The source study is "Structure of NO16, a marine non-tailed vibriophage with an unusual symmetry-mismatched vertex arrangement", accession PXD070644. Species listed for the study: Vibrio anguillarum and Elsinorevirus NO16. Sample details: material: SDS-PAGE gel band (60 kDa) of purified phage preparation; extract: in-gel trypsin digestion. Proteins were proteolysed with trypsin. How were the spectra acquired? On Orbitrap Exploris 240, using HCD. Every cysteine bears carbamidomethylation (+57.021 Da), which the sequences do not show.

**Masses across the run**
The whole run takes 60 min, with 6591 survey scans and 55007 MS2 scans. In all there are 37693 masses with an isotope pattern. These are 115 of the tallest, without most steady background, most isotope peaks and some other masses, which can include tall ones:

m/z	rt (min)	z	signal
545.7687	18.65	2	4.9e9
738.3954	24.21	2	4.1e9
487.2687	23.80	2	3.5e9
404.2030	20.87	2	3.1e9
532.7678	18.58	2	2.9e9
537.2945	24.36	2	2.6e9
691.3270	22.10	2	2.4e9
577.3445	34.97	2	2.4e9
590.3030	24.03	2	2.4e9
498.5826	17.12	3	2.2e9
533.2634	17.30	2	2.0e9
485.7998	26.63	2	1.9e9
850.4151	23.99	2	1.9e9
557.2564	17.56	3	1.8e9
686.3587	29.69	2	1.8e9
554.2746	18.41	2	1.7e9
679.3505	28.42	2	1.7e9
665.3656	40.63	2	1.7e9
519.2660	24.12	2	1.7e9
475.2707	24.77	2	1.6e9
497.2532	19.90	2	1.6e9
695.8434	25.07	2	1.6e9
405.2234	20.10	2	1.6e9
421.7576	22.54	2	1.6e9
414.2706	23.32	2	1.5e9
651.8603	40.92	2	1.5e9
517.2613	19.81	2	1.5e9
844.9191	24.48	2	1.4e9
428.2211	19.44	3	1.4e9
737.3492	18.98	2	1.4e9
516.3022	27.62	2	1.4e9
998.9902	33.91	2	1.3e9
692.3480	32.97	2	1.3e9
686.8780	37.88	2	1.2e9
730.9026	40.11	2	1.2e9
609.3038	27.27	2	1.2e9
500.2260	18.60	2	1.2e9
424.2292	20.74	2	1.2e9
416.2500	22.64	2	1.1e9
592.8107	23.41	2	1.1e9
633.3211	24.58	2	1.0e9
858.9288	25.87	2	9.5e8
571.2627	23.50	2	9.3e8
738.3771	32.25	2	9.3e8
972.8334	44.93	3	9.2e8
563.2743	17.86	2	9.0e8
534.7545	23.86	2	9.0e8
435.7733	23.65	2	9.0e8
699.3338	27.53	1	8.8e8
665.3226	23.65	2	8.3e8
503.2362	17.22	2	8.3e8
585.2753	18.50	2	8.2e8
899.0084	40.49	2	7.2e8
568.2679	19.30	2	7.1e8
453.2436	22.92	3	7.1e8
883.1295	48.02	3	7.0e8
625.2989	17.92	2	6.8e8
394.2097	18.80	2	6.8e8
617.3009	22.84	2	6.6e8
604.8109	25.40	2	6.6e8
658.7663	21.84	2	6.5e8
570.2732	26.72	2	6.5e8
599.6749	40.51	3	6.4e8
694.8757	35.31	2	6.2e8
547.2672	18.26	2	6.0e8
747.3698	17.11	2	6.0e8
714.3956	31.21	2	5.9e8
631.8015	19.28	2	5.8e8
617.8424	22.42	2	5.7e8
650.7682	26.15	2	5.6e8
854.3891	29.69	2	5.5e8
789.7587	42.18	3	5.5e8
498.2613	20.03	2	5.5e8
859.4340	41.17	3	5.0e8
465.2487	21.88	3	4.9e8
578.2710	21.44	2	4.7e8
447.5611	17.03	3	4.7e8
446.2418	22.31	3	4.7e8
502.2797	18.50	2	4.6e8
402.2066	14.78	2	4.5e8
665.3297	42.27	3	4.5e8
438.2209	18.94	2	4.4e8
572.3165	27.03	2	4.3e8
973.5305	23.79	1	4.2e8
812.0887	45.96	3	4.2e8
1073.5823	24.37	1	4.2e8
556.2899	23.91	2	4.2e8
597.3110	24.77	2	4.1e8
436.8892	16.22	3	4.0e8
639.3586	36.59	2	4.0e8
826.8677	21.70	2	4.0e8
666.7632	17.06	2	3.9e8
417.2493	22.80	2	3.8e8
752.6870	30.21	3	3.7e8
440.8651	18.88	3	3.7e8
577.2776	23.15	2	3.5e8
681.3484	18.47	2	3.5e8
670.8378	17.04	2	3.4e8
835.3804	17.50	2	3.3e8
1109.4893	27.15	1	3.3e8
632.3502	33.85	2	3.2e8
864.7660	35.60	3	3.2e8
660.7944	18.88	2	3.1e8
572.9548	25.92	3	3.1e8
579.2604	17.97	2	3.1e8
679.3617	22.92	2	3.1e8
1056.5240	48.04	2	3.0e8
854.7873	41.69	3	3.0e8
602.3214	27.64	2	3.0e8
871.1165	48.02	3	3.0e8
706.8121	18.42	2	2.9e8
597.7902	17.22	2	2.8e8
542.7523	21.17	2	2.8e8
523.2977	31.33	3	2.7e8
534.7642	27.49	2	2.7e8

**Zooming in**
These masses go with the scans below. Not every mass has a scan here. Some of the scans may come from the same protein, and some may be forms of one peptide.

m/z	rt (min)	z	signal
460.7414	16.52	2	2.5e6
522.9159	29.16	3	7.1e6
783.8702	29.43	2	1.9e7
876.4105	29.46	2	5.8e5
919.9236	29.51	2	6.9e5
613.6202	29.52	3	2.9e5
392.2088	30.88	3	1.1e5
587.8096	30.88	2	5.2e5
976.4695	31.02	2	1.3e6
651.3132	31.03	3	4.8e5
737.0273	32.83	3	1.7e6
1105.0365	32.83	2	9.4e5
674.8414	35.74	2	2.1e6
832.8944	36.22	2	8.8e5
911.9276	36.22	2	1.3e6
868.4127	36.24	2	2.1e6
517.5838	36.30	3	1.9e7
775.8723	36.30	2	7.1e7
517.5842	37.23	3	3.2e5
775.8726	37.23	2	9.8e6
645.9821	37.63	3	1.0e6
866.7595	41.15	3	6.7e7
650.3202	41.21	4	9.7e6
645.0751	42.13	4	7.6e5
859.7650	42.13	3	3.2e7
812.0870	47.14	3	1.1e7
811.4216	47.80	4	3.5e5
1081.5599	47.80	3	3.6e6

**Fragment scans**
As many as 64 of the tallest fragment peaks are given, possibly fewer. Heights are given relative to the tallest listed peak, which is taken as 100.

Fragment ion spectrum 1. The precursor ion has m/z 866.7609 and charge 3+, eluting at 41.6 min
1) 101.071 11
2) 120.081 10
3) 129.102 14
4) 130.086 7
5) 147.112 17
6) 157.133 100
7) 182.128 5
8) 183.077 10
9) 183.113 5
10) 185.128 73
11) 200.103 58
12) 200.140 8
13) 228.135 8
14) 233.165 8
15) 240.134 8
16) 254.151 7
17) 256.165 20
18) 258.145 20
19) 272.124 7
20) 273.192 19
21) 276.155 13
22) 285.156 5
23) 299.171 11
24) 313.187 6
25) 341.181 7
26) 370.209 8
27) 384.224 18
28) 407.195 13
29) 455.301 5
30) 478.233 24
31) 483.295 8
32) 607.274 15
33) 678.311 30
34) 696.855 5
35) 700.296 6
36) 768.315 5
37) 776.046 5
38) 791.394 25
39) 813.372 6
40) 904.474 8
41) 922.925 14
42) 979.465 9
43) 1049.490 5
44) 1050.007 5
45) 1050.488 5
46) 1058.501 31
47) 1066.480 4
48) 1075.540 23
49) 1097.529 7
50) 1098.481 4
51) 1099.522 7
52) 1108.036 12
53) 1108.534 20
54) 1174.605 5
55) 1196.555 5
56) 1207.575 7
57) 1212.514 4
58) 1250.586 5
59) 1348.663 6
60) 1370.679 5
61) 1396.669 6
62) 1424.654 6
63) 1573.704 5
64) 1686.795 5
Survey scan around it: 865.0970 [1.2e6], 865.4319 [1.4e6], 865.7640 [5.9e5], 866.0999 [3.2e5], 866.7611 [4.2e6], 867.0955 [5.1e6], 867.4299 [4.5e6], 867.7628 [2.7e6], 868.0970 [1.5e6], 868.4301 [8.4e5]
Best hit: AIAQVGTISANSDSSVGNIIAEAMEK, carrying a sodium ion in place of a proton (+21.982 Da) at an undetermined site
How sure: 0.90
Protein: Chaperonin GroEL (groL, A0ABD4KMS5)
Fragment matches: {"101.071": "immonium Q", "129.102": "y1-H2O", "130.086": "y1-NH3", "147.112": "y1", "157.133": "a2", "185.128": "b2", "200.103": "AQ internal", "200.140": "QV-CO internal", "228.135": "QV internal", "256.165": "b3", "258.145": "y2-H2O", "272.124": "AEA internal", "276.155": "y2", "285.156": "QVG internal", "299.171": "AQV internal", "313.187": "IAQ internal", "384.224": "b4", "407.195": "y3", "478.233": "y4", "483.295": "b5", "607.274": "y5", "678.311": "y6", "791.394": "y7", "904.474": "y8", "922.925": "y18 2+", "979.465": "y19 2+", "1049.490": "y21-H2O 2+", "1058.501": "y21 2+", "1075.540": "y10", "1099.522": "y22-NH3 2+", "1108.036": "y22 2+", "1108.534": "y22 2+ M+1", "1174.605": "y11", "1207.575": "y24 2+", "1250.586": "b13", "1348.663": "y13", "1396.669": "a15", "1424.654": "b15"}

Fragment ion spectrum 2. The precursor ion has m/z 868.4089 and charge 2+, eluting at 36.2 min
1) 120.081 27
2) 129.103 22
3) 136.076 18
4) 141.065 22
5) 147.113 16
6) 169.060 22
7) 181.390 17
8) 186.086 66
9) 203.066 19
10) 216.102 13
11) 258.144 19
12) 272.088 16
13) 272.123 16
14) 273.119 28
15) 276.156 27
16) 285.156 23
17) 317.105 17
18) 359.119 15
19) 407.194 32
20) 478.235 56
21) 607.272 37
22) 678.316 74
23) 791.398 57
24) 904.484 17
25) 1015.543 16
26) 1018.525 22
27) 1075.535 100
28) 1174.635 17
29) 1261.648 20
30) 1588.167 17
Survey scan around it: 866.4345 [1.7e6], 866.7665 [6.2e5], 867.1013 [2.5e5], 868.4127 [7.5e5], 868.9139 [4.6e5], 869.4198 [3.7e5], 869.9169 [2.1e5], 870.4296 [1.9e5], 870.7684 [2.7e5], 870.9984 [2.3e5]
Relative to scan 1, the neutral mass is about 862.46 Da lighter. Recurring here: scan 1's y2, y3, y4, y5, y6, y7, y8 and y10.
Best hit: ANSDSSVGNIIAEAMEK
How sure: 0.99
Protein: Chaperonin GroEL (groL, A0ABD4KMS5)
Fragment matches: {"129.103": "y1-H2O", "147.113": "y1", "169.060": "b2-NH3", "186.086": "b2", "203.066": "SD internal", "258.144": "y2-H2O", "272.123": "AEA internal", "273.119": "b3", "276.156": "y2", "285.156": "GNI internal", "407.194": "y3", "478.235": "y4", "607.272": "y5", "678.316": "y6", "791.398": "y7", "904.484": "y8", "1018.525": "y9", "1075.535": "y10", "1261.648": "y12"}

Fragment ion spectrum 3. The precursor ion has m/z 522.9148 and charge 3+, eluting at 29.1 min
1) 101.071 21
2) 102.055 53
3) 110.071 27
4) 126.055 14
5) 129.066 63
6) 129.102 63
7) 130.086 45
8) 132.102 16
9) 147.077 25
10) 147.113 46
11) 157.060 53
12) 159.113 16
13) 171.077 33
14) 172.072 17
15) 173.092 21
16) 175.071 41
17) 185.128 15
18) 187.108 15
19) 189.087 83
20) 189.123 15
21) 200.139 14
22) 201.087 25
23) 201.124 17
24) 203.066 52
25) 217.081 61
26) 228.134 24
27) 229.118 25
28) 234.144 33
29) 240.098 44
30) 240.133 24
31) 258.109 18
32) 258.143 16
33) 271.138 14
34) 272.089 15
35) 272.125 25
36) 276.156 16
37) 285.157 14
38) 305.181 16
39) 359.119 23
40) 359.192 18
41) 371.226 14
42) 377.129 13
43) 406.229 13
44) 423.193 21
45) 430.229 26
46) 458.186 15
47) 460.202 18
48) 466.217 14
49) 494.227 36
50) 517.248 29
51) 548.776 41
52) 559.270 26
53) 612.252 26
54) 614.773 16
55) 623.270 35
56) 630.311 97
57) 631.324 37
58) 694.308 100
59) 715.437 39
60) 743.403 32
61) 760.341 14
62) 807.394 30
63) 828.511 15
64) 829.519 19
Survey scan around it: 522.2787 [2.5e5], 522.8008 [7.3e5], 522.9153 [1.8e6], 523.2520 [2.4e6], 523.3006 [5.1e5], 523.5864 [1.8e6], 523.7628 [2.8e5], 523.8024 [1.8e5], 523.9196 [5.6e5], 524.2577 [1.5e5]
Best hit: SDSSVGNIIAEAM(ox)EK
How sure: 0.99
Protein: Chaperonin GroEL (groL, A0ABD4KMS5)
Fragment matches: {"102.055": "immonium E", "129.102": "y1-H2O", "130.086": "y1-NH3", "147.113": "y1", "175.071": "a2", "203.066": "b2", "258.143": "y2-H2O", "271.138": "VGN internal", "272.089": "b3-H2O", "272.125": "AEA internal", "276.156": "y2", "285.157": "GNI internal", "359.119": "b4-H2O", "359.192": "y3-CH4SO", "377.129": "b4", "423.193": "y3", "430.229": "y4-CH4SO", "458.186": "b5-H2O", "494.227": "y4", "559.270": "y5-CH4SO", "623.270": "y5", "630.311": "y12-H2O 2+", "694.308": "y6", "760.341": "b8", "807.394": "y7"}

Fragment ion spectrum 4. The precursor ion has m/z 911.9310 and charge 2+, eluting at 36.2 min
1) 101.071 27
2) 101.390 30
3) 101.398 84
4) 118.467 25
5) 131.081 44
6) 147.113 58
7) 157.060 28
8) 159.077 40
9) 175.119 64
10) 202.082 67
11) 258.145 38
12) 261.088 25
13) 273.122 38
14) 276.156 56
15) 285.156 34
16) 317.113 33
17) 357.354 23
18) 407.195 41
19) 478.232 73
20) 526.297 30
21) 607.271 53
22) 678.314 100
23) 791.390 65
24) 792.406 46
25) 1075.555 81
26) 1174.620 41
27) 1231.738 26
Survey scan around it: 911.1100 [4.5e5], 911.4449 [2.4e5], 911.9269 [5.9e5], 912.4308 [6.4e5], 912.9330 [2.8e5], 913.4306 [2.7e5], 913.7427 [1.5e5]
Against scan 2, the neutral mass is about 87.04 Da heavier. The two peak together, so the shorter may have broken off the longer in the ion source. The peaks in common include that scan's y1, y2, y3, y4, y5, y6, y7 and y10. Moved by the same mass: scan 2's b2 to 273.122 (b3 here).
Best hit: SANSDSSVGNIIAEAMEK
How sure: 0.99
Protein: Chaperonin GroEL (groL, A0ABD4KMS5)
Fragment matches: {"131.081": "a2", "147.113": "y1", "159.077": "b2", "202.082": "NS internal", "258.145": "y2-H2O", "261.088": "ME internal", "273.122": "b3", "276.156": "y2", "285.156": "GNI internal", "407.195": "y3", "478.232": "y4", "607.271": "y5", "678.314": "y6", "791.390": "y7", "1075.555": "y10", "1174.620": "y11"}

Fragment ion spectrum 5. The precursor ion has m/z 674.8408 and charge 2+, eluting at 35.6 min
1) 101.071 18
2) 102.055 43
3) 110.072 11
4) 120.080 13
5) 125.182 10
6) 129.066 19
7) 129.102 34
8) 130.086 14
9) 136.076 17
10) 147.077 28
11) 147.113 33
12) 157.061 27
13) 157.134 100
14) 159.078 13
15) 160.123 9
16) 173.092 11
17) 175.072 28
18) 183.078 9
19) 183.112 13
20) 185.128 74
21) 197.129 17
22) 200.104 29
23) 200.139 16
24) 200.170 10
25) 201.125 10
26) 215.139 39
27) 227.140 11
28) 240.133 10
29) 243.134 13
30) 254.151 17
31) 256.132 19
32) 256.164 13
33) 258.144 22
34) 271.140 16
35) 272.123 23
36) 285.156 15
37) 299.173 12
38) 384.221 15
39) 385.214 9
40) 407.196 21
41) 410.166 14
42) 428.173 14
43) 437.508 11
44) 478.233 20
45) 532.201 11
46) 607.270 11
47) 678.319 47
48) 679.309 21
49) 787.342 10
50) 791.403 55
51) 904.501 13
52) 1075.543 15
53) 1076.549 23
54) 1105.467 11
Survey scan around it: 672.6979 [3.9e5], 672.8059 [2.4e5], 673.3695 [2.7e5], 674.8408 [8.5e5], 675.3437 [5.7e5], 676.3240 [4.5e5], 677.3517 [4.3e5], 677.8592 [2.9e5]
Compared with scan 2, this peptide measures about 387.14 Da lighter. The peaks in common include that scan's y1, y3, y4, y5, y6, y7 and y10.
Best hit: SSVGNIIAEAMEK
How sure: 0.99
Protein: Chaperonin GroEL (groL, A0ABD4KMS5)
Fragment matches: {"102.055": "immonium E", "129.102": "y1-H2O", "130.086": "y1-NH3", "147.077": "a2", "147.113": "y1", "157.061": "b2-H2O", "175.072": "b2", "256.132": "b3-H2O", "258.144": "y2-H2O", "271.140": "VGN internal", "272.123": "AEA internal", "285.156": "GNI internal", "384.221": "VGNI internal", "407.196": "y3", "428.173": "b5-NH3", "478.233": "y4", "607.270": "y5", "678.319": "y6", "791.403": "y7", "1075.543": "y10"}

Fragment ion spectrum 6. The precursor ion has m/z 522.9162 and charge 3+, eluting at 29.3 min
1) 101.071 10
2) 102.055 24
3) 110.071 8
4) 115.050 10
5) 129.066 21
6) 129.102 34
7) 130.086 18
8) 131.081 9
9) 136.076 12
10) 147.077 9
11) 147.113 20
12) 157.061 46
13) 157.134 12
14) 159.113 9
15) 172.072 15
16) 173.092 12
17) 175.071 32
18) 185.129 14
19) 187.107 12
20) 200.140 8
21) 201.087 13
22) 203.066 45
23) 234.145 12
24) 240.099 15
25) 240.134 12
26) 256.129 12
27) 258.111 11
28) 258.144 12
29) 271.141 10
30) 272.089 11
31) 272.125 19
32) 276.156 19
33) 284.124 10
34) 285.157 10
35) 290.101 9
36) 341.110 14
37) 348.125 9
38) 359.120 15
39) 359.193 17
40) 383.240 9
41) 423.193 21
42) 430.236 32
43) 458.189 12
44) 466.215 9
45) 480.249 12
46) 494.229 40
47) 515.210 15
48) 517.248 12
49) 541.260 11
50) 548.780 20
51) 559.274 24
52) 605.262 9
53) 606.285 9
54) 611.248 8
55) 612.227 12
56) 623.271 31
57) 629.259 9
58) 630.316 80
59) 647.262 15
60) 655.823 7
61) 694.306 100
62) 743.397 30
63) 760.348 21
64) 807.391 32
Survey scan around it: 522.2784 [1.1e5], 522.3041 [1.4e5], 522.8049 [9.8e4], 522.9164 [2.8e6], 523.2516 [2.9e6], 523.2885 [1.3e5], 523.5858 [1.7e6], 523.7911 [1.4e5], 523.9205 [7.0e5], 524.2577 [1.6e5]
The same precursor as scan 3 and at about the same time. Recurring here: that scan's b8, y1, y2, y3, y4, y5, y6 and y7.
Best hit: SDSSVGNIIAEAM(ox)EK
How sure: 0.99
Protein: Chaperonin GroEL (groL, A0ABD4KMS5)
Fragment matches: {"102.055": "immonium E", "129.102": "y1-H2O", "130.086": "y1-NH3", "147.113": "y1", "157.134": "IA-CO internal", "159.113": "SV-CO internal", "172.072": "GN internal", "173.092": "AE-CO internal", "175.071": "a2", "185.129": "IA internal", "187.107": "SV internal", "201.087": "AE internal", "203.066": "b2", "258.144": "y2-H2O", "271.141": "VGN internal", "272.089": "b3-H2O", "272.125": "AEA internal", "276.156": "y2", "285.157": "GNI internal", "290.101": "b3", "348.125": "EAM(ox) internal", "359.120": "b4-H2O", "359.193": "y3-CH4SO", "423.193": "y3", "458.189": "b5-H2O", "494.229": "y4", "515.210": "b6-H2O", "559.274": "y5-CH4SO", "605.262": "y5-H2O", "623.271": "y5", "629.259": "b7-H2O", "630.316": "y12-H2O 2+", "647.262": "b7", "694.306": "y6", "743.397": "y7-CH4SO", "760.348": "b8", "807.391": "y7"}

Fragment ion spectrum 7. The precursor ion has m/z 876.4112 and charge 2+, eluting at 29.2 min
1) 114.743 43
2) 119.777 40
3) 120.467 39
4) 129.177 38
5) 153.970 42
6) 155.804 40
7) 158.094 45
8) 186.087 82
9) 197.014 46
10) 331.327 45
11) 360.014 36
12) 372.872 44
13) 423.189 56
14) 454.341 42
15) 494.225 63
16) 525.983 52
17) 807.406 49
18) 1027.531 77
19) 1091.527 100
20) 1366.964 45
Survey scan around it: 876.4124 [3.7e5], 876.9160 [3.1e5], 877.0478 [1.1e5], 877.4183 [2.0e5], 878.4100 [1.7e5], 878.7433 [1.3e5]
Compared with scan 2, the neutral mass is about 16.00 Da heavier. Shared peaks include that scan's b2. Moved by the same mass: that scan's y3 to 423.189, y7 to 807.406, y10 to 1091.527.
Best hit: ANSDSSVGNIIAEAM(ox)EK
How sure: 0.80
Protein: Chaperonin GroEL (groL, A0ABD4KMS5), if the peptide is right
Fragment matches: {"158.094": "a2", "186.087": "b2", "423.189": "y3", "494.225": "y4", "807.406": "y7", "1027.531": "y10-CH4SO", "1091.527": "y10"}

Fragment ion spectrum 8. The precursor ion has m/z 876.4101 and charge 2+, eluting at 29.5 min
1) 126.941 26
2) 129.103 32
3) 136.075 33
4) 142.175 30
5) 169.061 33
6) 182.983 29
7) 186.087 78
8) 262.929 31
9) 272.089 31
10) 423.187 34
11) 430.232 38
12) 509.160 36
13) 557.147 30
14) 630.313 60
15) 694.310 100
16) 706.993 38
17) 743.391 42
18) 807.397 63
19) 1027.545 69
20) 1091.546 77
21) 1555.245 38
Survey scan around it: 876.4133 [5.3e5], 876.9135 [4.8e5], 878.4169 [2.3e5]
Relative to scan 2, this peptide measures about 16.00 Da heavier. Shared peaks include scan 2's b2. Shifted by that mass: scan 2's y3 to 423.187, y6 to 694.310, y7 to 807.397, y10 to 1091.546.
Best hit: ANSDSSVGNIIAEAM(ox)EK
How sure: 0.90
Protein: Chaperonin GroEL (groL, A0ABD4KMS5)
Fragment matches: {"129.103": "y1-H2O", "169.061": "b2-NH3", "186.087": "b2", "423.187": "y3", "430.232": "y4-CH4SO", "630.313": "y12-H2O 2+", "694.310": "y6", "743.391": "y7-CH4SO", "807.397": "y7", "1027.545": "y10-CH4SO", "1091.546": "y10"}

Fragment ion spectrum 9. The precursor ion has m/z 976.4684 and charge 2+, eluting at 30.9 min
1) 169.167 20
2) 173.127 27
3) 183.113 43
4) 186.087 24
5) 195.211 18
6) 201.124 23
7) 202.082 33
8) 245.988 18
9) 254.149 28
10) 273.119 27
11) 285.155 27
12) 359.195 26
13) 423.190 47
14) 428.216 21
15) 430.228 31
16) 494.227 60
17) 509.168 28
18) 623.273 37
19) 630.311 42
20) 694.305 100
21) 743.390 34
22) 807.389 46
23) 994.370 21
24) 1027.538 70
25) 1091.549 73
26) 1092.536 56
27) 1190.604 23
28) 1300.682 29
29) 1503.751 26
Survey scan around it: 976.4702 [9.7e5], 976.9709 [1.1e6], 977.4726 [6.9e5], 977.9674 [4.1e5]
Compared with scan 8, this peptide measures about 200.12 Da heavier. Recurring here: scan 8's y3, y6, y7 and y10.
Best hit: ISANSDSSVGNIIAEAM(ox)EK
How sure: 0.90
Protein: Chaperonin GroEL (groL, A0ABD4KMS5)
Fragment matches: {"173.127": "a2", "183.113": "b2-H2O", "186.087": "AN internal", "201.124": "b2", "202.082": "NS internal", "254.149": "b3-H2O", "273.119": "SAN internal", "285.155": "GNI internal", "359.195": "y3-CH4SO", "423.190": "y3", "430.228": "y4-CH4SO", "494.227": "y4", "623.273": "y5", "630.311": "y12-H2O 2+", "694.305": "y6", "743.390": "y7-CH4SO", "807.389": "y7", "1027.538": "y10-CH4SO", "1091.549": "y10", "1190.604": "y11"}

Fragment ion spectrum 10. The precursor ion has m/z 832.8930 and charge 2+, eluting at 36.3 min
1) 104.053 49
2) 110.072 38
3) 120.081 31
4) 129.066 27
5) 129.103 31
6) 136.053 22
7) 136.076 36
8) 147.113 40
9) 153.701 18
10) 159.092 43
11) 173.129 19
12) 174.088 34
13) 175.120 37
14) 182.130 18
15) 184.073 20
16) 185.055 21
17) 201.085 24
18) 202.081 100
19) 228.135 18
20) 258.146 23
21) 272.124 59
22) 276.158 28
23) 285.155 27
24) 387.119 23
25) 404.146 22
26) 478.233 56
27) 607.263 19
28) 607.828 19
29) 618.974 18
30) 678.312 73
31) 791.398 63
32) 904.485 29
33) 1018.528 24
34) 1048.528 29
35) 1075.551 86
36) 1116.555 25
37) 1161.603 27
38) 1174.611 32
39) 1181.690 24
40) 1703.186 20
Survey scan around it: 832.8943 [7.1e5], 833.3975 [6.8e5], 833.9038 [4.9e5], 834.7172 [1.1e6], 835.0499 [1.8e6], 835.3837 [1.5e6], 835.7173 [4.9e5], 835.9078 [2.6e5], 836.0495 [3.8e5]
Against scan 2, this peptide measures about 71.03 Da lighter. The two peak together, so the shorter may have broken off the longer in the ion source. Shared peaks include scan 2's y1, y2, y4, y6, y7, y8, y9 and y10. Moved by the same mass: that scan's b3 to 202.081 (b2 here).
Best hit: NSDSSVGNIIAEAMEK
How sure: 0.99
Protein: Chaperonin GroEL (groL, A0ABD4KMS5)
Fragment matches: {"104.053": "immonium M", "129.103": "y1-H2O", "147.113": "y1", "174.088": "a2", "184.073": "b2-H2O", "185.055": "b2-NH3", "202.081": "b2", "228.135": "NI internal", "258.146": "y2-H2O", "272.124": "AEA internal", "276.158": "y2", "285.155": "GNI internal", "387.119": "b4-NH3", "404.146": "b4", "478.233": "y4", "678.312": "y6", "791.398": "y7", "904.485": "y8", "1018.528": "y9", "1075.551": "y10", "1174.611": "y11"}

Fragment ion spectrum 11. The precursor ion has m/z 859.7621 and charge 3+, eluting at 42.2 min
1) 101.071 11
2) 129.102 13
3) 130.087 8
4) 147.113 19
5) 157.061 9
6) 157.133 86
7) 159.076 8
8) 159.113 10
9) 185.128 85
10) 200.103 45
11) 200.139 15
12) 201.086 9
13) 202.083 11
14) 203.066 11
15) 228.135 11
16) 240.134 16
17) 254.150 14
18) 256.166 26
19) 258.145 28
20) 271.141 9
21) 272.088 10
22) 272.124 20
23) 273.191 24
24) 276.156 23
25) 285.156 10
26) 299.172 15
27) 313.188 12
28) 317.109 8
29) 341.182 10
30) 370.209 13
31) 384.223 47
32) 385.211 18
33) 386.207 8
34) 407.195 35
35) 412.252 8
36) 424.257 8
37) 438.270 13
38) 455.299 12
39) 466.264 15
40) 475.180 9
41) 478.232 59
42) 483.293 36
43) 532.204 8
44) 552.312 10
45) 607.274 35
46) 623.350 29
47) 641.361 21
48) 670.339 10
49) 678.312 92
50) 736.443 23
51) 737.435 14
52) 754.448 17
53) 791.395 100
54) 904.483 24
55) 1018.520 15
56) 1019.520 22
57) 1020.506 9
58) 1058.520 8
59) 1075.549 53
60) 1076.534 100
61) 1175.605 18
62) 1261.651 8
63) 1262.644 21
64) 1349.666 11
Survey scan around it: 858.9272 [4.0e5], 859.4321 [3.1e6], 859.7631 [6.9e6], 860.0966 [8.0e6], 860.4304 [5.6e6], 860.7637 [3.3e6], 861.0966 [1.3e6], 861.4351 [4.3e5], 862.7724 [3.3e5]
Against scan 1, the neutral mass is about 21.00 Da lighter. Shared peaks include that scan's y1, y2, y3, y4, y5, y6, y7 and y8.
Best hit: AIAQVGTISANSDSSVGN(deam)IIAEAMEK
How sure: 0.90
Protein: Chaperonin GroEL (groL, A0ABD4KMS5)
Fragment matches: {"101.071": "immonium Q", "129.102": "y1-H2O", "130.087": "y1-NH3", "147.113": "y1", "157.133": "a2", "159.076": "GT internal", "185.128": "b2", "200.103": "AQ internal", "200.139": "QV-CO internal", "201.086": "AE internal", "202.083": "NS internal", "203.066": "SD internal", "228.135": "QV internal", "256.166": "b3", "258.145": "y2-H2O", "272.124": "VGN(deam) internal", "276.156": "y2", "285.156": "QVG internal", "299.172": "AQV internal", "313.188": "IAQ internal", "317.109": "NSD internal", "384.223": "b4", "385.211": "VGN(deam)I internal", "386.207": "QVGT internal", "407.195": "y3", "455.299": "a5", "466.264": "b5-NH3", "478.232": "y4", "483.293": "b5", "607.274": "y5", "623.350": "b7-H2O", "641.361": "b7", "678.312": "y6", "736.443": "b8-H2O", "754.448": "b8", "791.395": "y7", "904.483": "y8", "1019.520": "y9", "1058.520": "y10-H2O", "1076.534": "y10", "1175.605": "y11", "1262.644": "y12", "1349.666": "y13"}

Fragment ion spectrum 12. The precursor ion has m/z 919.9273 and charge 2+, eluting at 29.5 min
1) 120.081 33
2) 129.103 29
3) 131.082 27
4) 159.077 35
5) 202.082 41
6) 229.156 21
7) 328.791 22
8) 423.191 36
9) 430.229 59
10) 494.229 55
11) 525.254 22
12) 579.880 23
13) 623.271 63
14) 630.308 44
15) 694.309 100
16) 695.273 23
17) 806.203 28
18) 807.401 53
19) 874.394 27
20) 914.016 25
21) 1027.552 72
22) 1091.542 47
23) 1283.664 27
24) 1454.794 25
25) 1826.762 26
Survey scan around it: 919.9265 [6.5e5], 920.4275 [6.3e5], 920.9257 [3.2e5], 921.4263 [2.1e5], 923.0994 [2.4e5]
Relative to scan 4, this peptide measures about 15.99 Da heavier. Recurring here: scan 4's b2. Shifted by that mass: that scan's y3 to 423.191, y4 to 494.229, y5 to 623.271, y6 to 694.309, y7 to 807.401.
Best hit: SANSDSSVGNIIAEAM(ox)EK
How sure: 0.90
Protein: Chaperonin GroEL (groL, A0ABD4KMS5)
Fragment matches: {"129.103": "y1-H2O", "131.082": "a2", "159.077": "b2", "202.082": "NS internal", "423.191": "y3", "430.229": "y4-CH4SO", "494.229": "y4", "623.271": "y5", "630.308": "y6-CH4SO", "694.309": "y6", "807.401": "y7", "1091.542": "y10"}

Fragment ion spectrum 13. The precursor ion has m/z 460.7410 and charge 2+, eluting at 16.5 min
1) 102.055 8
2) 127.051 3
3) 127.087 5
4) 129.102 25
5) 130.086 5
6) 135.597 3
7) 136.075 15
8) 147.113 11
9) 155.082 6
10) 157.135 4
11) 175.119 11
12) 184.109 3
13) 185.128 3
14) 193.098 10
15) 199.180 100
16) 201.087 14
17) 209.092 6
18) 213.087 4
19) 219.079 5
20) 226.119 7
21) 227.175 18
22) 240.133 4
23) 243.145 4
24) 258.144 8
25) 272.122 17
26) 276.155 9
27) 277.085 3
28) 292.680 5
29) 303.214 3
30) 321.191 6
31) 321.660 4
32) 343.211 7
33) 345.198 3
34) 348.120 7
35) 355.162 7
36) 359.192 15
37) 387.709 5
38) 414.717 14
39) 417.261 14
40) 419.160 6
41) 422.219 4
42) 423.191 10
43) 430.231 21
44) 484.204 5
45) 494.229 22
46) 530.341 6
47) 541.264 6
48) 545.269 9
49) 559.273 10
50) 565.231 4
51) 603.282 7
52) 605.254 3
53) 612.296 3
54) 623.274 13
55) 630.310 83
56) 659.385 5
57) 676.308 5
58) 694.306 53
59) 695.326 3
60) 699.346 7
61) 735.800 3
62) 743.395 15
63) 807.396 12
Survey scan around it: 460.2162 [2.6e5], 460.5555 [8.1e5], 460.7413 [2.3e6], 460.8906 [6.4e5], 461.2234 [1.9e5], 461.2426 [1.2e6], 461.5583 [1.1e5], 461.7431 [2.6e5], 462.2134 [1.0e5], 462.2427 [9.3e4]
Compared with scan 3, the neutral mass is about 646.26 Da lighter. Recurring here: that scan's y1, y2, y3, y4, y5, y6 and y7.
Best hit: IIAEAM(ox)EK
How sure: 0.99
Protein: Chaperonin GroEL (groL, A0ABD4KMS5)
Fragment matches: {"102.055": "immonium E", "129.102": "y1-H2O", "130.086": "y1-NH3", "147.113": "y1", "199.180": "a2", "227.175": "b2", "258.144": "y2-H2O", "272.122": "AEA internal", "276.155": "y2", "348.120": "EAM(ox) internal", "359.192": "y3-CH4SO", "419.160": "AEAM(ox) internal", "423.191": "y3", "430.231": "y4-CH4SO", "494.229": "y4", "559.273": "y5-CH4SO", "605.254": "y5-H2O", "623.274": "y5", "630.310": "y6-CH4SO", "676.308": "y6-H2O", "694.306": "y6", "743.395": "y7-CH4SO", "807.396": "y7"}

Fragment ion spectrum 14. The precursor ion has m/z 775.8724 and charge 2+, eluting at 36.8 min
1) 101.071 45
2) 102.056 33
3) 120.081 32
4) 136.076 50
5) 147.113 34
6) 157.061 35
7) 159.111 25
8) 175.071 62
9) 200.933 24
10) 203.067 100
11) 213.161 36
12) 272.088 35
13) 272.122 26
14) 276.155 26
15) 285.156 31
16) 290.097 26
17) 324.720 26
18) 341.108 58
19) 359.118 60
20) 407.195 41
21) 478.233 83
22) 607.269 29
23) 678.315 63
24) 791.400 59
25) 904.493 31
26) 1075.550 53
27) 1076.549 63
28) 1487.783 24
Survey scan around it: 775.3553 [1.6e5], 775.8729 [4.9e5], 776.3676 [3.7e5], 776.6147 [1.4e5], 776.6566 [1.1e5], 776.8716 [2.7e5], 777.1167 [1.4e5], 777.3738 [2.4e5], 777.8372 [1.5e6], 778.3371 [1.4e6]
Compared with scan 3, this peptide measures about 15.99 Da lighter. Recurring here: scan 3's b2, y1 and y2. Moved by the same mass: that scan's y3 to 407.195, y4 to 478.233, y5 to 607.269, y6 to 678.315, y7 to 791.400.
Best hit: SDSSVGNIIAEAMEK
How sure: 0.99
Protein: Chaperonin GroEL (groL, A0ABD4KMS5)
Fragment matches: {"102.056": "immonium E", "147.113": "y1", "175.071": "a2", "203.067": "b2", "272.088": "b3-H2O", "272.122": "AEA internal", "276.155": "y2", "285.156": "GNI internal", "290.097": "b3", "359.118": "b4-H2O", "407.195": "y3", "478.233": "y4", "607.269": "y5", "678.315": "y6", "791.400": "y7", "904.493": "y8", "1075.550": "y10", "1076.549": "y10 M+1"}

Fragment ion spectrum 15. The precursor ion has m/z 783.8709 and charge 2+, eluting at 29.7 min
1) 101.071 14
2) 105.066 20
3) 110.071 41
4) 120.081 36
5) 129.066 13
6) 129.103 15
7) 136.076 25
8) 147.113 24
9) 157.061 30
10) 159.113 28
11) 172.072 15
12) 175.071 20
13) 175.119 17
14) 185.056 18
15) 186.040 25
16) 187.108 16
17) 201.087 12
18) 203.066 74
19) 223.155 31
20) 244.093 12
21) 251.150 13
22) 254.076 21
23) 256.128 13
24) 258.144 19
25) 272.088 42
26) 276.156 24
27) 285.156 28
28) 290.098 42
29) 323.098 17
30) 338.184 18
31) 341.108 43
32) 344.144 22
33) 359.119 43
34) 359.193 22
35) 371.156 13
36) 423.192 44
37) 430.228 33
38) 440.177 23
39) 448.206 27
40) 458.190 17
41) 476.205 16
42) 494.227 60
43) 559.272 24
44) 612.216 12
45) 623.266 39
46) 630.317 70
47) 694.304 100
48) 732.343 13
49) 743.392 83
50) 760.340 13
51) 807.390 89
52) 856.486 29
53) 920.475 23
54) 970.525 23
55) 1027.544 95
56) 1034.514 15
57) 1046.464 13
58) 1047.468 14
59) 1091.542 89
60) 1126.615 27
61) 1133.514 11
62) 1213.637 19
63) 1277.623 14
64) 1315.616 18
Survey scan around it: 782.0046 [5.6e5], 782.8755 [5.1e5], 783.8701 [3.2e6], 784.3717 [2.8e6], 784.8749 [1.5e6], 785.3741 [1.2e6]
Same neutral mass as scan 6, at another charge and at about the same time. Shared peaks include scan 6's b8, y1, y2, y3, y4, y5, y6 and y7.
Best hit: SDSSVGNIIAEAM(ox)EK
How sure: 0.99
Protein: Chaperonin GroEL (groL, A0ABD4KMS5)
Fragment matches: {"129.103": "y1-H2O", "147.113": "y1", "159.113": "SV-CO internal", "172.072": "GN internal", "175.071": "a2", "185.056": "b2-H2O", "187.108": "SV internal", "201.087": "AE internal", "203.066": "b2", "258.144": "y2-H2O", "272.088": "b3-H2O", "276.156": "y2", "285.156": "GNI internal", "290.098": "b3", "359.119": "b4-H2O", "359.193": "y3-CH4SO", "423.192": "y3", "430.228": "y4-CH4SO", "448.206": "a5", "458.190": "b5-H2O", "476.205": "b5", "494.227": "y4", "559.272": "y5-CH4SO", "623.266": "y5", "630.317": "y12-H2O 2+", "694.304": "y6", "743.392": "y7-CH4SO", "760.340": "b8", "807.390": "y7", "920.475": "y8", "970.525": "y9-CH4SO", "1027.544": "y10-CH4SO", "1034.514": "y9", "1091.542": "y10", "1126.615": "y11-CH4SO", "1213.637": "y12-CH4SO", "1277.623": "y12"}

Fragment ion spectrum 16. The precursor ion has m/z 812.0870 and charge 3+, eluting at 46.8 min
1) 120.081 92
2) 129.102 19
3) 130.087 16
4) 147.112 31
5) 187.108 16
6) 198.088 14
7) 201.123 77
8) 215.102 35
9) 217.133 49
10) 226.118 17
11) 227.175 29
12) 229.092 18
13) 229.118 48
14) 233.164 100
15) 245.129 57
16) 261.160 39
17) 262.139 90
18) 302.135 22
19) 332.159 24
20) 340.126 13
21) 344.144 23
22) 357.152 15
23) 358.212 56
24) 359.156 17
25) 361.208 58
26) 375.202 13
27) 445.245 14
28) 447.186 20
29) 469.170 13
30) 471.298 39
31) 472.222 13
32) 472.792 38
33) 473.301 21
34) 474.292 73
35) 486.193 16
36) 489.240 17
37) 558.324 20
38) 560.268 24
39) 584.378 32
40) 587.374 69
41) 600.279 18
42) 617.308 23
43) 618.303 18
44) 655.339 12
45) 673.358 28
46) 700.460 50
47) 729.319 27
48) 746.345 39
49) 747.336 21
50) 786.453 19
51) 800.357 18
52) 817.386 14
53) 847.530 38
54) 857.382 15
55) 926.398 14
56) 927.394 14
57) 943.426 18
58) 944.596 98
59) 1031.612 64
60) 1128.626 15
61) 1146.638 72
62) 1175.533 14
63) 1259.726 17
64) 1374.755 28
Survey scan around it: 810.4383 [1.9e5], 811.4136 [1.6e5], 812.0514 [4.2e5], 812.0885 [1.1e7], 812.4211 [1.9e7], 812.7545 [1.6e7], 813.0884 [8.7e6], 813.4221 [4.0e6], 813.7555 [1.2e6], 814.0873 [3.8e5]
Best hit: FINNQEAGSVDLDSPFILLVDK
How sure: 0.99
Protein: Chaperonin GroEL (groL, A0ABD4KMS5)
Fragment matches: {"120.081": "immonium F", "129.102": "y1-H2O", "130.087": "y1-NH3", "147.112": "y1", "187.108": "SV internal", "201.123": "DL-CO internal", "215.102": "VD internal", "217.133": "PF-CO internal", "227.175": "IL internal", "229.092": "NN internal", "229.118": "DL internal", "233.164": "a2", "245.129": "PF internal", "261.160": "b2", "262.139": "y2", "302.135": "SVD internal", "332.159": "SPF internal", "344.144": "DLD internal", "357.152": "NNQ internal", "358.212": "PFI internal", "359.156": "GSVD internal", "361.208": "y3", "375.202": "b3", "445.245": "SPFI internal", "447.186": "DSPF internal", "471.298": "PFIL internal", "472.222": "b4-NH3", "472.792": "y8 2+", "474.292": "y4", "486.193": "NNQE internal", "489.240": "b4", "584.378": "PFILL internal", "587.374": "y5", "600.279": "b5-NH3", "617.308": "b5", "700.460": "y6", "729.319": "b6-NH3", "746.345": "b6", "800.357": "b7-NH3", "817.386": "b7", "847.530": "y7", "857.382": "b8-NH3", "943.426": "b9-H2O", "1031.612": "y9", "1128.626": "y10-H2O", "1146.638": "y10", "1175.533": "b11", "1259.726": "y11", "1374.755": "y12"}

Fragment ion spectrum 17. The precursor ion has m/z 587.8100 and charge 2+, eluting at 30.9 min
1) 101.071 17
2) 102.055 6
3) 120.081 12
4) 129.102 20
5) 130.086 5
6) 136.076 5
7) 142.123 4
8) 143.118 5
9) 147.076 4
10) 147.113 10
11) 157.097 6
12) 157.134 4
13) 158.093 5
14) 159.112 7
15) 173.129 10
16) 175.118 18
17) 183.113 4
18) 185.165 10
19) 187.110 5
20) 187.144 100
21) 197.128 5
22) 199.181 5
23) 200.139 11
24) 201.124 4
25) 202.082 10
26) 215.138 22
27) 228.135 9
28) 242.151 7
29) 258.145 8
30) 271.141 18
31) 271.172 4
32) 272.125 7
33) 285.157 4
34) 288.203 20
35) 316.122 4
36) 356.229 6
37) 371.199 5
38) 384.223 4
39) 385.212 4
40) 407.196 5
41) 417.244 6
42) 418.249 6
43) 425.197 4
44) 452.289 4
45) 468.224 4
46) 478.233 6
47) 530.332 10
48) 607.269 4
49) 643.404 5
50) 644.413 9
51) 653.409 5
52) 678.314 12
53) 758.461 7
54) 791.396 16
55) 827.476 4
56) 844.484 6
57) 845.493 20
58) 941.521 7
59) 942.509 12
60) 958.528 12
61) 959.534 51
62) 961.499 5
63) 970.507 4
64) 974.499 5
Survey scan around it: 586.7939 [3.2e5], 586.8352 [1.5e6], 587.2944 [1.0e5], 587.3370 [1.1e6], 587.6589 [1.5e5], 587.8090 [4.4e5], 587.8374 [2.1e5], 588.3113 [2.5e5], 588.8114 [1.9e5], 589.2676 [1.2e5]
Relative to scan 5, the neutral mass is about 174.06 Da lighter. Recurring here: scan 5's y1, y3, y4, y5, y6 and y7.
Best hit: VGNIIAEAMEK
How sure: 0.99
Protein: Chaperonin GroEL (groL, A0ABD4KMS5)
Fragment matches: {"102.055": "immonium E", "129.102": "a2", "130.086": "y1-NH3", "147.113": "y1", "157.097": "b2", "258.145": "y2-H2O", "271.141": "b3", "356.229": "a4", "384.223": "b4", "407.196": "y3", "478.233": "y4", "607.269": "y5", "678.314": "y6", "791.396": "y7"}

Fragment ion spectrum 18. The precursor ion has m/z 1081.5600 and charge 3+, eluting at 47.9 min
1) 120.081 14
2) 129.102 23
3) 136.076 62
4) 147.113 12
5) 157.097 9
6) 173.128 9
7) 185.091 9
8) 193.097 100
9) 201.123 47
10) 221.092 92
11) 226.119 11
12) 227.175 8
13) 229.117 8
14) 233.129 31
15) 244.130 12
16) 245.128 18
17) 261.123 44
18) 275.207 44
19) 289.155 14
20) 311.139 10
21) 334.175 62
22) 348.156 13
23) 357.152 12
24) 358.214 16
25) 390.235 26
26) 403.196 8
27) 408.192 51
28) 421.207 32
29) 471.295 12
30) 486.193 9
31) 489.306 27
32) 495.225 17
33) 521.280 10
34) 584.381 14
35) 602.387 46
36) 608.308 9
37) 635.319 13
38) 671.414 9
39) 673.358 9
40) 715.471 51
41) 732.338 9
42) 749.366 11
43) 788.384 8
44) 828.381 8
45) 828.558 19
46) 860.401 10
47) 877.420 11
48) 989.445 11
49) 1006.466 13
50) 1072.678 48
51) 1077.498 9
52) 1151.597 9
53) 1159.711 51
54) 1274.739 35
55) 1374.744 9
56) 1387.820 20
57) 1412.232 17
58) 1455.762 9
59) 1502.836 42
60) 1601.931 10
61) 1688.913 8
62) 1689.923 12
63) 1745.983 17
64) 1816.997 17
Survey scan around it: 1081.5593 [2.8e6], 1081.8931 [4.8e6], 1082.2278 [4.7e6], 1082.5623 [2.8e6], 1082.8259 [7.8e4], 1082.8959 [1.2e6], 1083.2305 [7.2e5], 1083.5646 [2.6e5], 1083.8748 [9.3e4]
Best hit: GYLSPYFINNQEAGSVDLDSPFILLVDKK
How sure: 0.99
Protein: Chaperonin GroEL (groL, A0ABD4KMS5)
Fragment matches: {"120.081": "immonium F", "129.102": "y1-H2O", "136.076": "immonium Y", "147.113": "y1", "157.097": "SP-CO internal", "173.128": "LS-CO internal", "185.091": "SP internal", "193.097": "a2", "201.123": "LS internal", "221.092": "b2", "227.175": "IL internal", "229.117": "DL internal", "233.129": "PY-CO internal", "244.130": "DK internal", "245.128": "PF internal", "261.123": "PY internal", "275.207": "y2", "311.139": "YF internal", "334.175": "b3", "348.156": "SPY internal", "357.152": "NNQ internal", "358.214": "PFI internal", "390.235": "y3", "403.196": "b4-H2O", "408.192": "PYF internal", "421.207": "b4", "471.295": "y4-H2O", "486.193": "NNQE internal", "489.306": "y4", "495.225": "SPYF internal", "521.280": "PYFI internal", "584.381": "y5-H2O", "602.387": "y5", "635.319": "PYFIN internal", "715.471": "y6", "749.366": "PYFINN internal", "828.381": "b7", "828.558": "y7", "1072.678": "y9", "1151.597": "y21 2+", "1159.711": "y10", "1274.739": "y11", "1387.820": "y12", "1502.836": "y13", "1601.931": "y14", "1745.983": "y16", "1816.997": "y17"}

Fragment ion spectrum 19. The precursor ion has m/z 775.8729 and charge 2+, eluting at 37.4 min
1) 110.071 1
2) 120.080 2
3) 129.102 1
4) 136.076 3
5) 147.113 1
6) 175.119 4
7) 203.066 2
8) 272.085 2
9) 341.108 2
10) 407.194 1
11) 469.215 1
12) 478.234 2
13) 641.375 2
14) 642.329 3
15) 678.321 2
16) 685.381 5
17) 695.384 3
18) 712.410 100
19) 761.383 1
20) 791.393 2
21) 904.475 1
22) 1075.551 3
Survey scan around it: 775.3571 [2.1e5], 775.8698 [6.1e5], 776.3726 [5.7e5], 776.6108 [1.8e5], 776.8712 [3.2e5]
The same precursor as scan 14. Recurring here: scan 14's b2, y1, y3, y4, y6, y7, y8 and y10.
Best hit: SDSSVGNIIAEAMEK
How sure: 0.90
Protein: Chaperonin GroEL (groL, A0ABD4KMS5)
Fragment matches: {"129.102": "y1-H2O", "147.113": "y1", "203.066": "b2", "272.085": "b3-H2O", "407.194": "y3", "478.234": "y4", "678.321": "y6", "791.393": "y7", "904.475": "y8", "1075.551": "y10"}

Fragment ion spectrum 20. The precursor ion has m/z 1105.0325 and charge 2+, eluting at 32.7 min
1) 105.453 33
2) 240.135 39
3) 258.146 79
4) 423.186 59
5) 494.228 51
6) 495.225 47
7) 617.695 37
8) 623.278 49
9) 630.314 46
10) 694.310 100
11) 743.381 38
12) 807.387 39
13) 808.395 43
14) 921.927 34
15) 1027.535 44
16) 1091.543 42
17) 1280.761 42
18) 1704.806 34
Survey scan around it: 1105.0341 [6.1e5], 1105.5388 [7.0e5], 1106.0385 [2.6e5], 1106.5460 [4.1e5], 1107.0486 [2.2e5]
Against scan 9, the neutral mass is about 257.13 Da heavier. Recurring here: scan 9's y3, y4, y5, y6, y7 and y10.
Best hit: VGTISANSDSSVGNIIAEAM(ox)EK
How sure: 0.90
Protein: Chaperonin GroEL (groL, A0ABD4KMS5)
Fragment matches: {"240.135": "b3-H2O", "258.146": "b3", "423.186": "y3", "494.228": "y4", "623.278": "y5", "630.314": "y12-H2O 2+", "694.310": "y6", "807.387": "y7", "1091.543": "y10"}

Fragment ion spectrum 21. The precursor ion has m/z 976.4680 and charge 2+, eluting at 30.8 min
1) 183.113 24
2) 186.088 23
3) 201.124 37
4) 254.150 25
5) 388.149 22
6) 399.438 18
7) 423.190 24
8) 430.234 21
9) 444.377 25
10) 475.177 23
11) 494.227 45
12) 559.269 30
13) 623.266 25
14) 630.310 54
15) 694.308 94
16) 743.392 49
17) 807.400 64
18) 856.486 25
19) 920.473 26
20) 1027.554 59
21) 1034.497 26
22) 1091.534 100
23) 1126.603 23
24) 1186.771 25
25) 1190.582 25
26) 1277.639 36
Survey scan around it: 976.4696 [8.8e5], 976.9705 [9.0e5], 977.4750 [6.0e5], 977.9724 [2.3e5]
Same precursor as scan 9 and at about the same time. Recurring here: that scan's b2, y3, y4, y5, y6, y7 and y10.
Best hit: ISANSDSSVGNIIAEAM(ox)EK
How sure: 0.99
Protein: Chaperonin GroEL (groL, A0ABD4KMS5)
Fragment matches: {"183.113": "b2-H2O", "186.088": "AN internal", "201.124": "b2", "254.150": "b3-H2O", "388.149": "ANSD internal", "423.190": "y3", "494.227": "y4", "559.269": "y5-CH4SO", "623.266": "y5", "630.310": "y12-H2O 2+", "694.308": "y6", "743.392": "y7-CH4SO", "807.400": "y7", "920.473": "y8", "1091.534": "y10", "1126.603": "y11-CH4SO", "1277.639": "y12"}

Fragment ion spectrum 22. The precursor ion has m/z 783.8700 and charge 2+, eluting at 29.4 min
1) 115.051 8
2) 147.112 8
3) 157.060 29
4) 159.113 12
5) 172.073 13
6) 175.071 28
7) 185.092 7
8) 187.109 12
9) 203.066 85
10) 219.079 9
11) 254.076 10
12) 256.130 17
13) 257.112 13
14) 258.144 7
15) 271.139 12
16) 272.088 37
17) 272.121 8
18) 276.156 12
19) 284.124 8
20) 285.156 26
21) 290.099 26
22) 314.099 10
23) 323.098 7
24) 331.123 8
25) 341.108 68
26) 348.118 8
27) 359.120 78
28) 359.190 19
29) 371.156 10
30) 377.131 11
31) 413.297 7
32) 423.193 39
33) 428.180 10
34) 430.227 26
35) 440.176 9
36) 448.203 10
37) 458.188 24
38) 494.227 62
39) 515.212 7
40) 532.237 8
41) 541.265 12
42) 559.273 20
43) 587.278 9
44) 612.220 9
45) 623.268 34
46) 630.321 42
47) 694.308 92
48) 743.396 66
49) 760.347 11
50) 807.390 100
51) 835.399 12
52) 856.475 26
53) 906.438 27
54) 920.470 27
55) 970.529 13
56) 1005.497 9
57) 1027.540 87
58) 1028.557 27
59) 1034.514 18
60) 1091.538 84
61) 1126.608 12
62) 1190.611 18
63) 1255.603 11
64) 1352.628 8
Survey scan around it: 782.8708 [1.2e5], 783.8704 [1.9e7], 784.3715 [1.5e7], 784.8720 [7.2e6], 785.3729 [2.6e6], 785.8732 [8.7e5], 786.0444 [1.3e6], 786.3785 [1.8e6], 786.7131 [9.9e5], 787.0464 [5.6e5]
Same neutral mass as scan 6, at another charge and at about the same time. Recurring here: that scan's b8, y1, y2, y3, y4, y5, y6 and y7.
Best hit: SDSSVGNIIAEAM(ox)EK
How sure: 0.99
Protein: Chaperonin GroEL (groL, A0ABD4KMS5)
Fragment matches: {"147.112": "y1", "159.113": "SV-CO internal", "172.073": "GN internal", "175.071": "a2", "187.109": "SV internal", "203.066": "b2", "219.079": "AM(ox) internal", "258.144": "y2-H2O", "271.139": "VGN internal", "272.088": "b3-H2O", "272.121": "AEA internal", "276.156": "y2", "285.156": "GNI internal", "290.099": "b3", "359.120": "b4-H2O", "359.190": "y3-CH4SO", "377.131": "b4", "423.193": "y3", "430.227": "y4-CH4SO", "458.188": "b5-H2O", "494.227": "y4", "515.212": "b6-H2O", "559.273": "y5-CH4SO", "623.268": "y5", "630.321": "y12-H2O 2+", "694.308": "y6", "743.396": "y7-CH4SO", "760.347": "b8", "807.390": "y7", "856.475": "y8-CH4SO", "920.470": "y8", "1027.540": "y10-CH4SO", "1034.514": "y9", "1091.538": "y10", "1126.608": "y11-CH4SO", "1190.611": "y11"}

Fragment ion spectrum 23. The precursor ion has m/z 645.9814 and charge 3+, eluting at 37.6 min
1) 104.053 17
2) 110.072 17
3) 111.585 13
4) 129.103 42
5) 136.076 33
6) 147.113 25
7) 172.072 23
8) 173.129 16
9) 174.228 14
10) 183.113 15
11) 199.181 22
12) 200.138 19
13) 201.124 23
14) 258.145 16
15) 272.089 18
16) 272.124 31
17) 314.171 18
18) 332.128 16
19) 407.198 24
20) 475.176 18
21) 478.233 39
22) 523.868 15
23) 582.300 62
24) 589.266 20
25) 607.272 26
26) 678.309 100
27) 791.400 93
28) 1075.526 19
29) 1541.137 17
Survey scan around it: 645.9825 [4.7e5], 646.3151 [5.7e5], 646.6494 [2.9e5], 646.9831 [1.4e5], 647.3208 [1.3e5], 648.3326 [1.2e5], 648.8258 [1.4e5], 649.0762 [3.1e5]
Compared with scan 21, this peptide measures about 16.00 Da lighter. Shared peaks include scan 21's b2. Moved by the same mass: that scan's y3 to 407.198, y4 to 478.233, y5 to 607.272, y6 to 678.309, y7 to 791.400.
Best hit: ISANSDSSVGNIIAEAMEK
How sure: 0.90
Protein: Chaperonin GroEL (groL, A0ABD4KMS5)
Fragment matches: {"104.053": "immonium M", "129.103": "y1-H2O", "147.113": "y1", "172.072": "GN internal", "173.129": "a2", "183.113": "b2-H2O", "201.124": "b2", "258.145": "y2-H2O", "272.124": "AEA internal", "314.171": "IAE internal", "332.128": "EAM internal", "407.198": "y3", "478.233": "y4", "589.266": "y5-H2O", "607.272": "y5", "678.309": "y6", "791.400": "y7", "1075.526": "y10"}

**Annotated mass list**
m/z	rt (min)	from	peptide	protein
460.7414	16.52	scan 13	IIAEAM(ox)EK	groL
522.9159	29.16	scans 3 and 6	SDSSVGNIIAEAM(ox)EK	groL
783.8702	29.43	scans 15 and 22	SDSSVGNIIAEAM(ox)EK	groL
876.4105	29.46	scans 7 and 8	ANSDSSVGNIIAEAM(ox)EK	groL
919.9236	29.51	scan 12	SANSDSSVGNIIAEAM(ox)EK	groL
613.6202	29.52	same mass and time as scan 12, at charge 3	SANSDSSVGNIIAEAM(ox)EK	groL
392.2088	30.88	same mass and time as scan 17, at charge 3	VGNIIAEAMEK	groL
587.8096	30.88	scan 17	VGNIIAEAMEK	groL
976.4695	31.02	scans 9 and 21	ISANSDSSVGNIIAEAM(ox)EK	groL
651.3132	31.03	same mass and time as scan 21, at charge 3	ISANSDSSVGNIIAEAM(ox)EK	groL
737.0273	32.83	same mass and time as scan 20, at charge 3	VGTISANSDSSVGNIIAEAM(ox)EK	groL
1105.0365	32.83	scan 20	VGTISANSDSSVGNIIAEAM(ox)EK	groL
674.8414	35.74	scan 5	SSVGNIIAEAMEK	groL
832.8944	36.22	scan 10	NSDSSVGNIIAEAMEK	groL
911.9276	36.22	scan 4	SANSDSSVGNIIAEAMEK	groL
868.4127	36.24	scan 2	ANSDSSVGNIIAEAMEK	groL
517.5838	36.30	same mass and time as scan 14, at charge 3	SDSSVGNIIAEAMEK	groL
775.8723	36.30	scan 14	SDSSVGNIIAEAMEK	groL
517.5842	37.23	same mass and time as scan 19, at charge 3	SDSSVGNIIAEAMEK	groL
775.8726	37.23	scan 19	SDSSVGNIIAEAMEK	groL
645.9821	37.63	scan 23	ISANSDSSVGNIIAEAMEK	groL
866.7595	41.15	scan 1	AIAQVGTISANSDSSVGNIIAEAMEK + a sodium ion in place of a proton (+21.982 Da) (site open)	groL
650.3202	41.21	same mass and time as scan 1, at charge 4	AIAQVGTISANSDSSVGNIIAEAMEK plus a sodium ion in place of a proton (+21.982 Da), site not determined	groL
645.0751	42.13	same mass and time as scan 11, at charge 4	AIAQVGTISANSDSSVGN(deam)IIAEAMEK	groL
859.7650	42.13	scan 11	AIAQVGTISANSDSSVGN(deam)IIAEAMEK	groL
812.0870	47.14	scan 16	FINNQEAGSVDLDSPFILLVDK	groL
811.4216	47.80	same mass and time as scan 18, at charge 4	GYLSPYFINNQEAGSVDLDSPFILLVDKK	groL
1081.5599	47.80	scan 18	GYLSPYFINNQEAGSVDLDSPFILLVDKK	groL

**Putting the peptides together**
- Scans 1, 2, 3, 4, 5, 6, 8, 9, 10, 11, 12, 13, 14, 15, 16, 17, 18, 19, 20, 21, 22 and 23: 12 peptides of Chaperonin GroEL (groL, A0ABD4KMS5). These scans cover residues 143-168 and 198-226 of its 544 residues. Scan 7 may belong here too.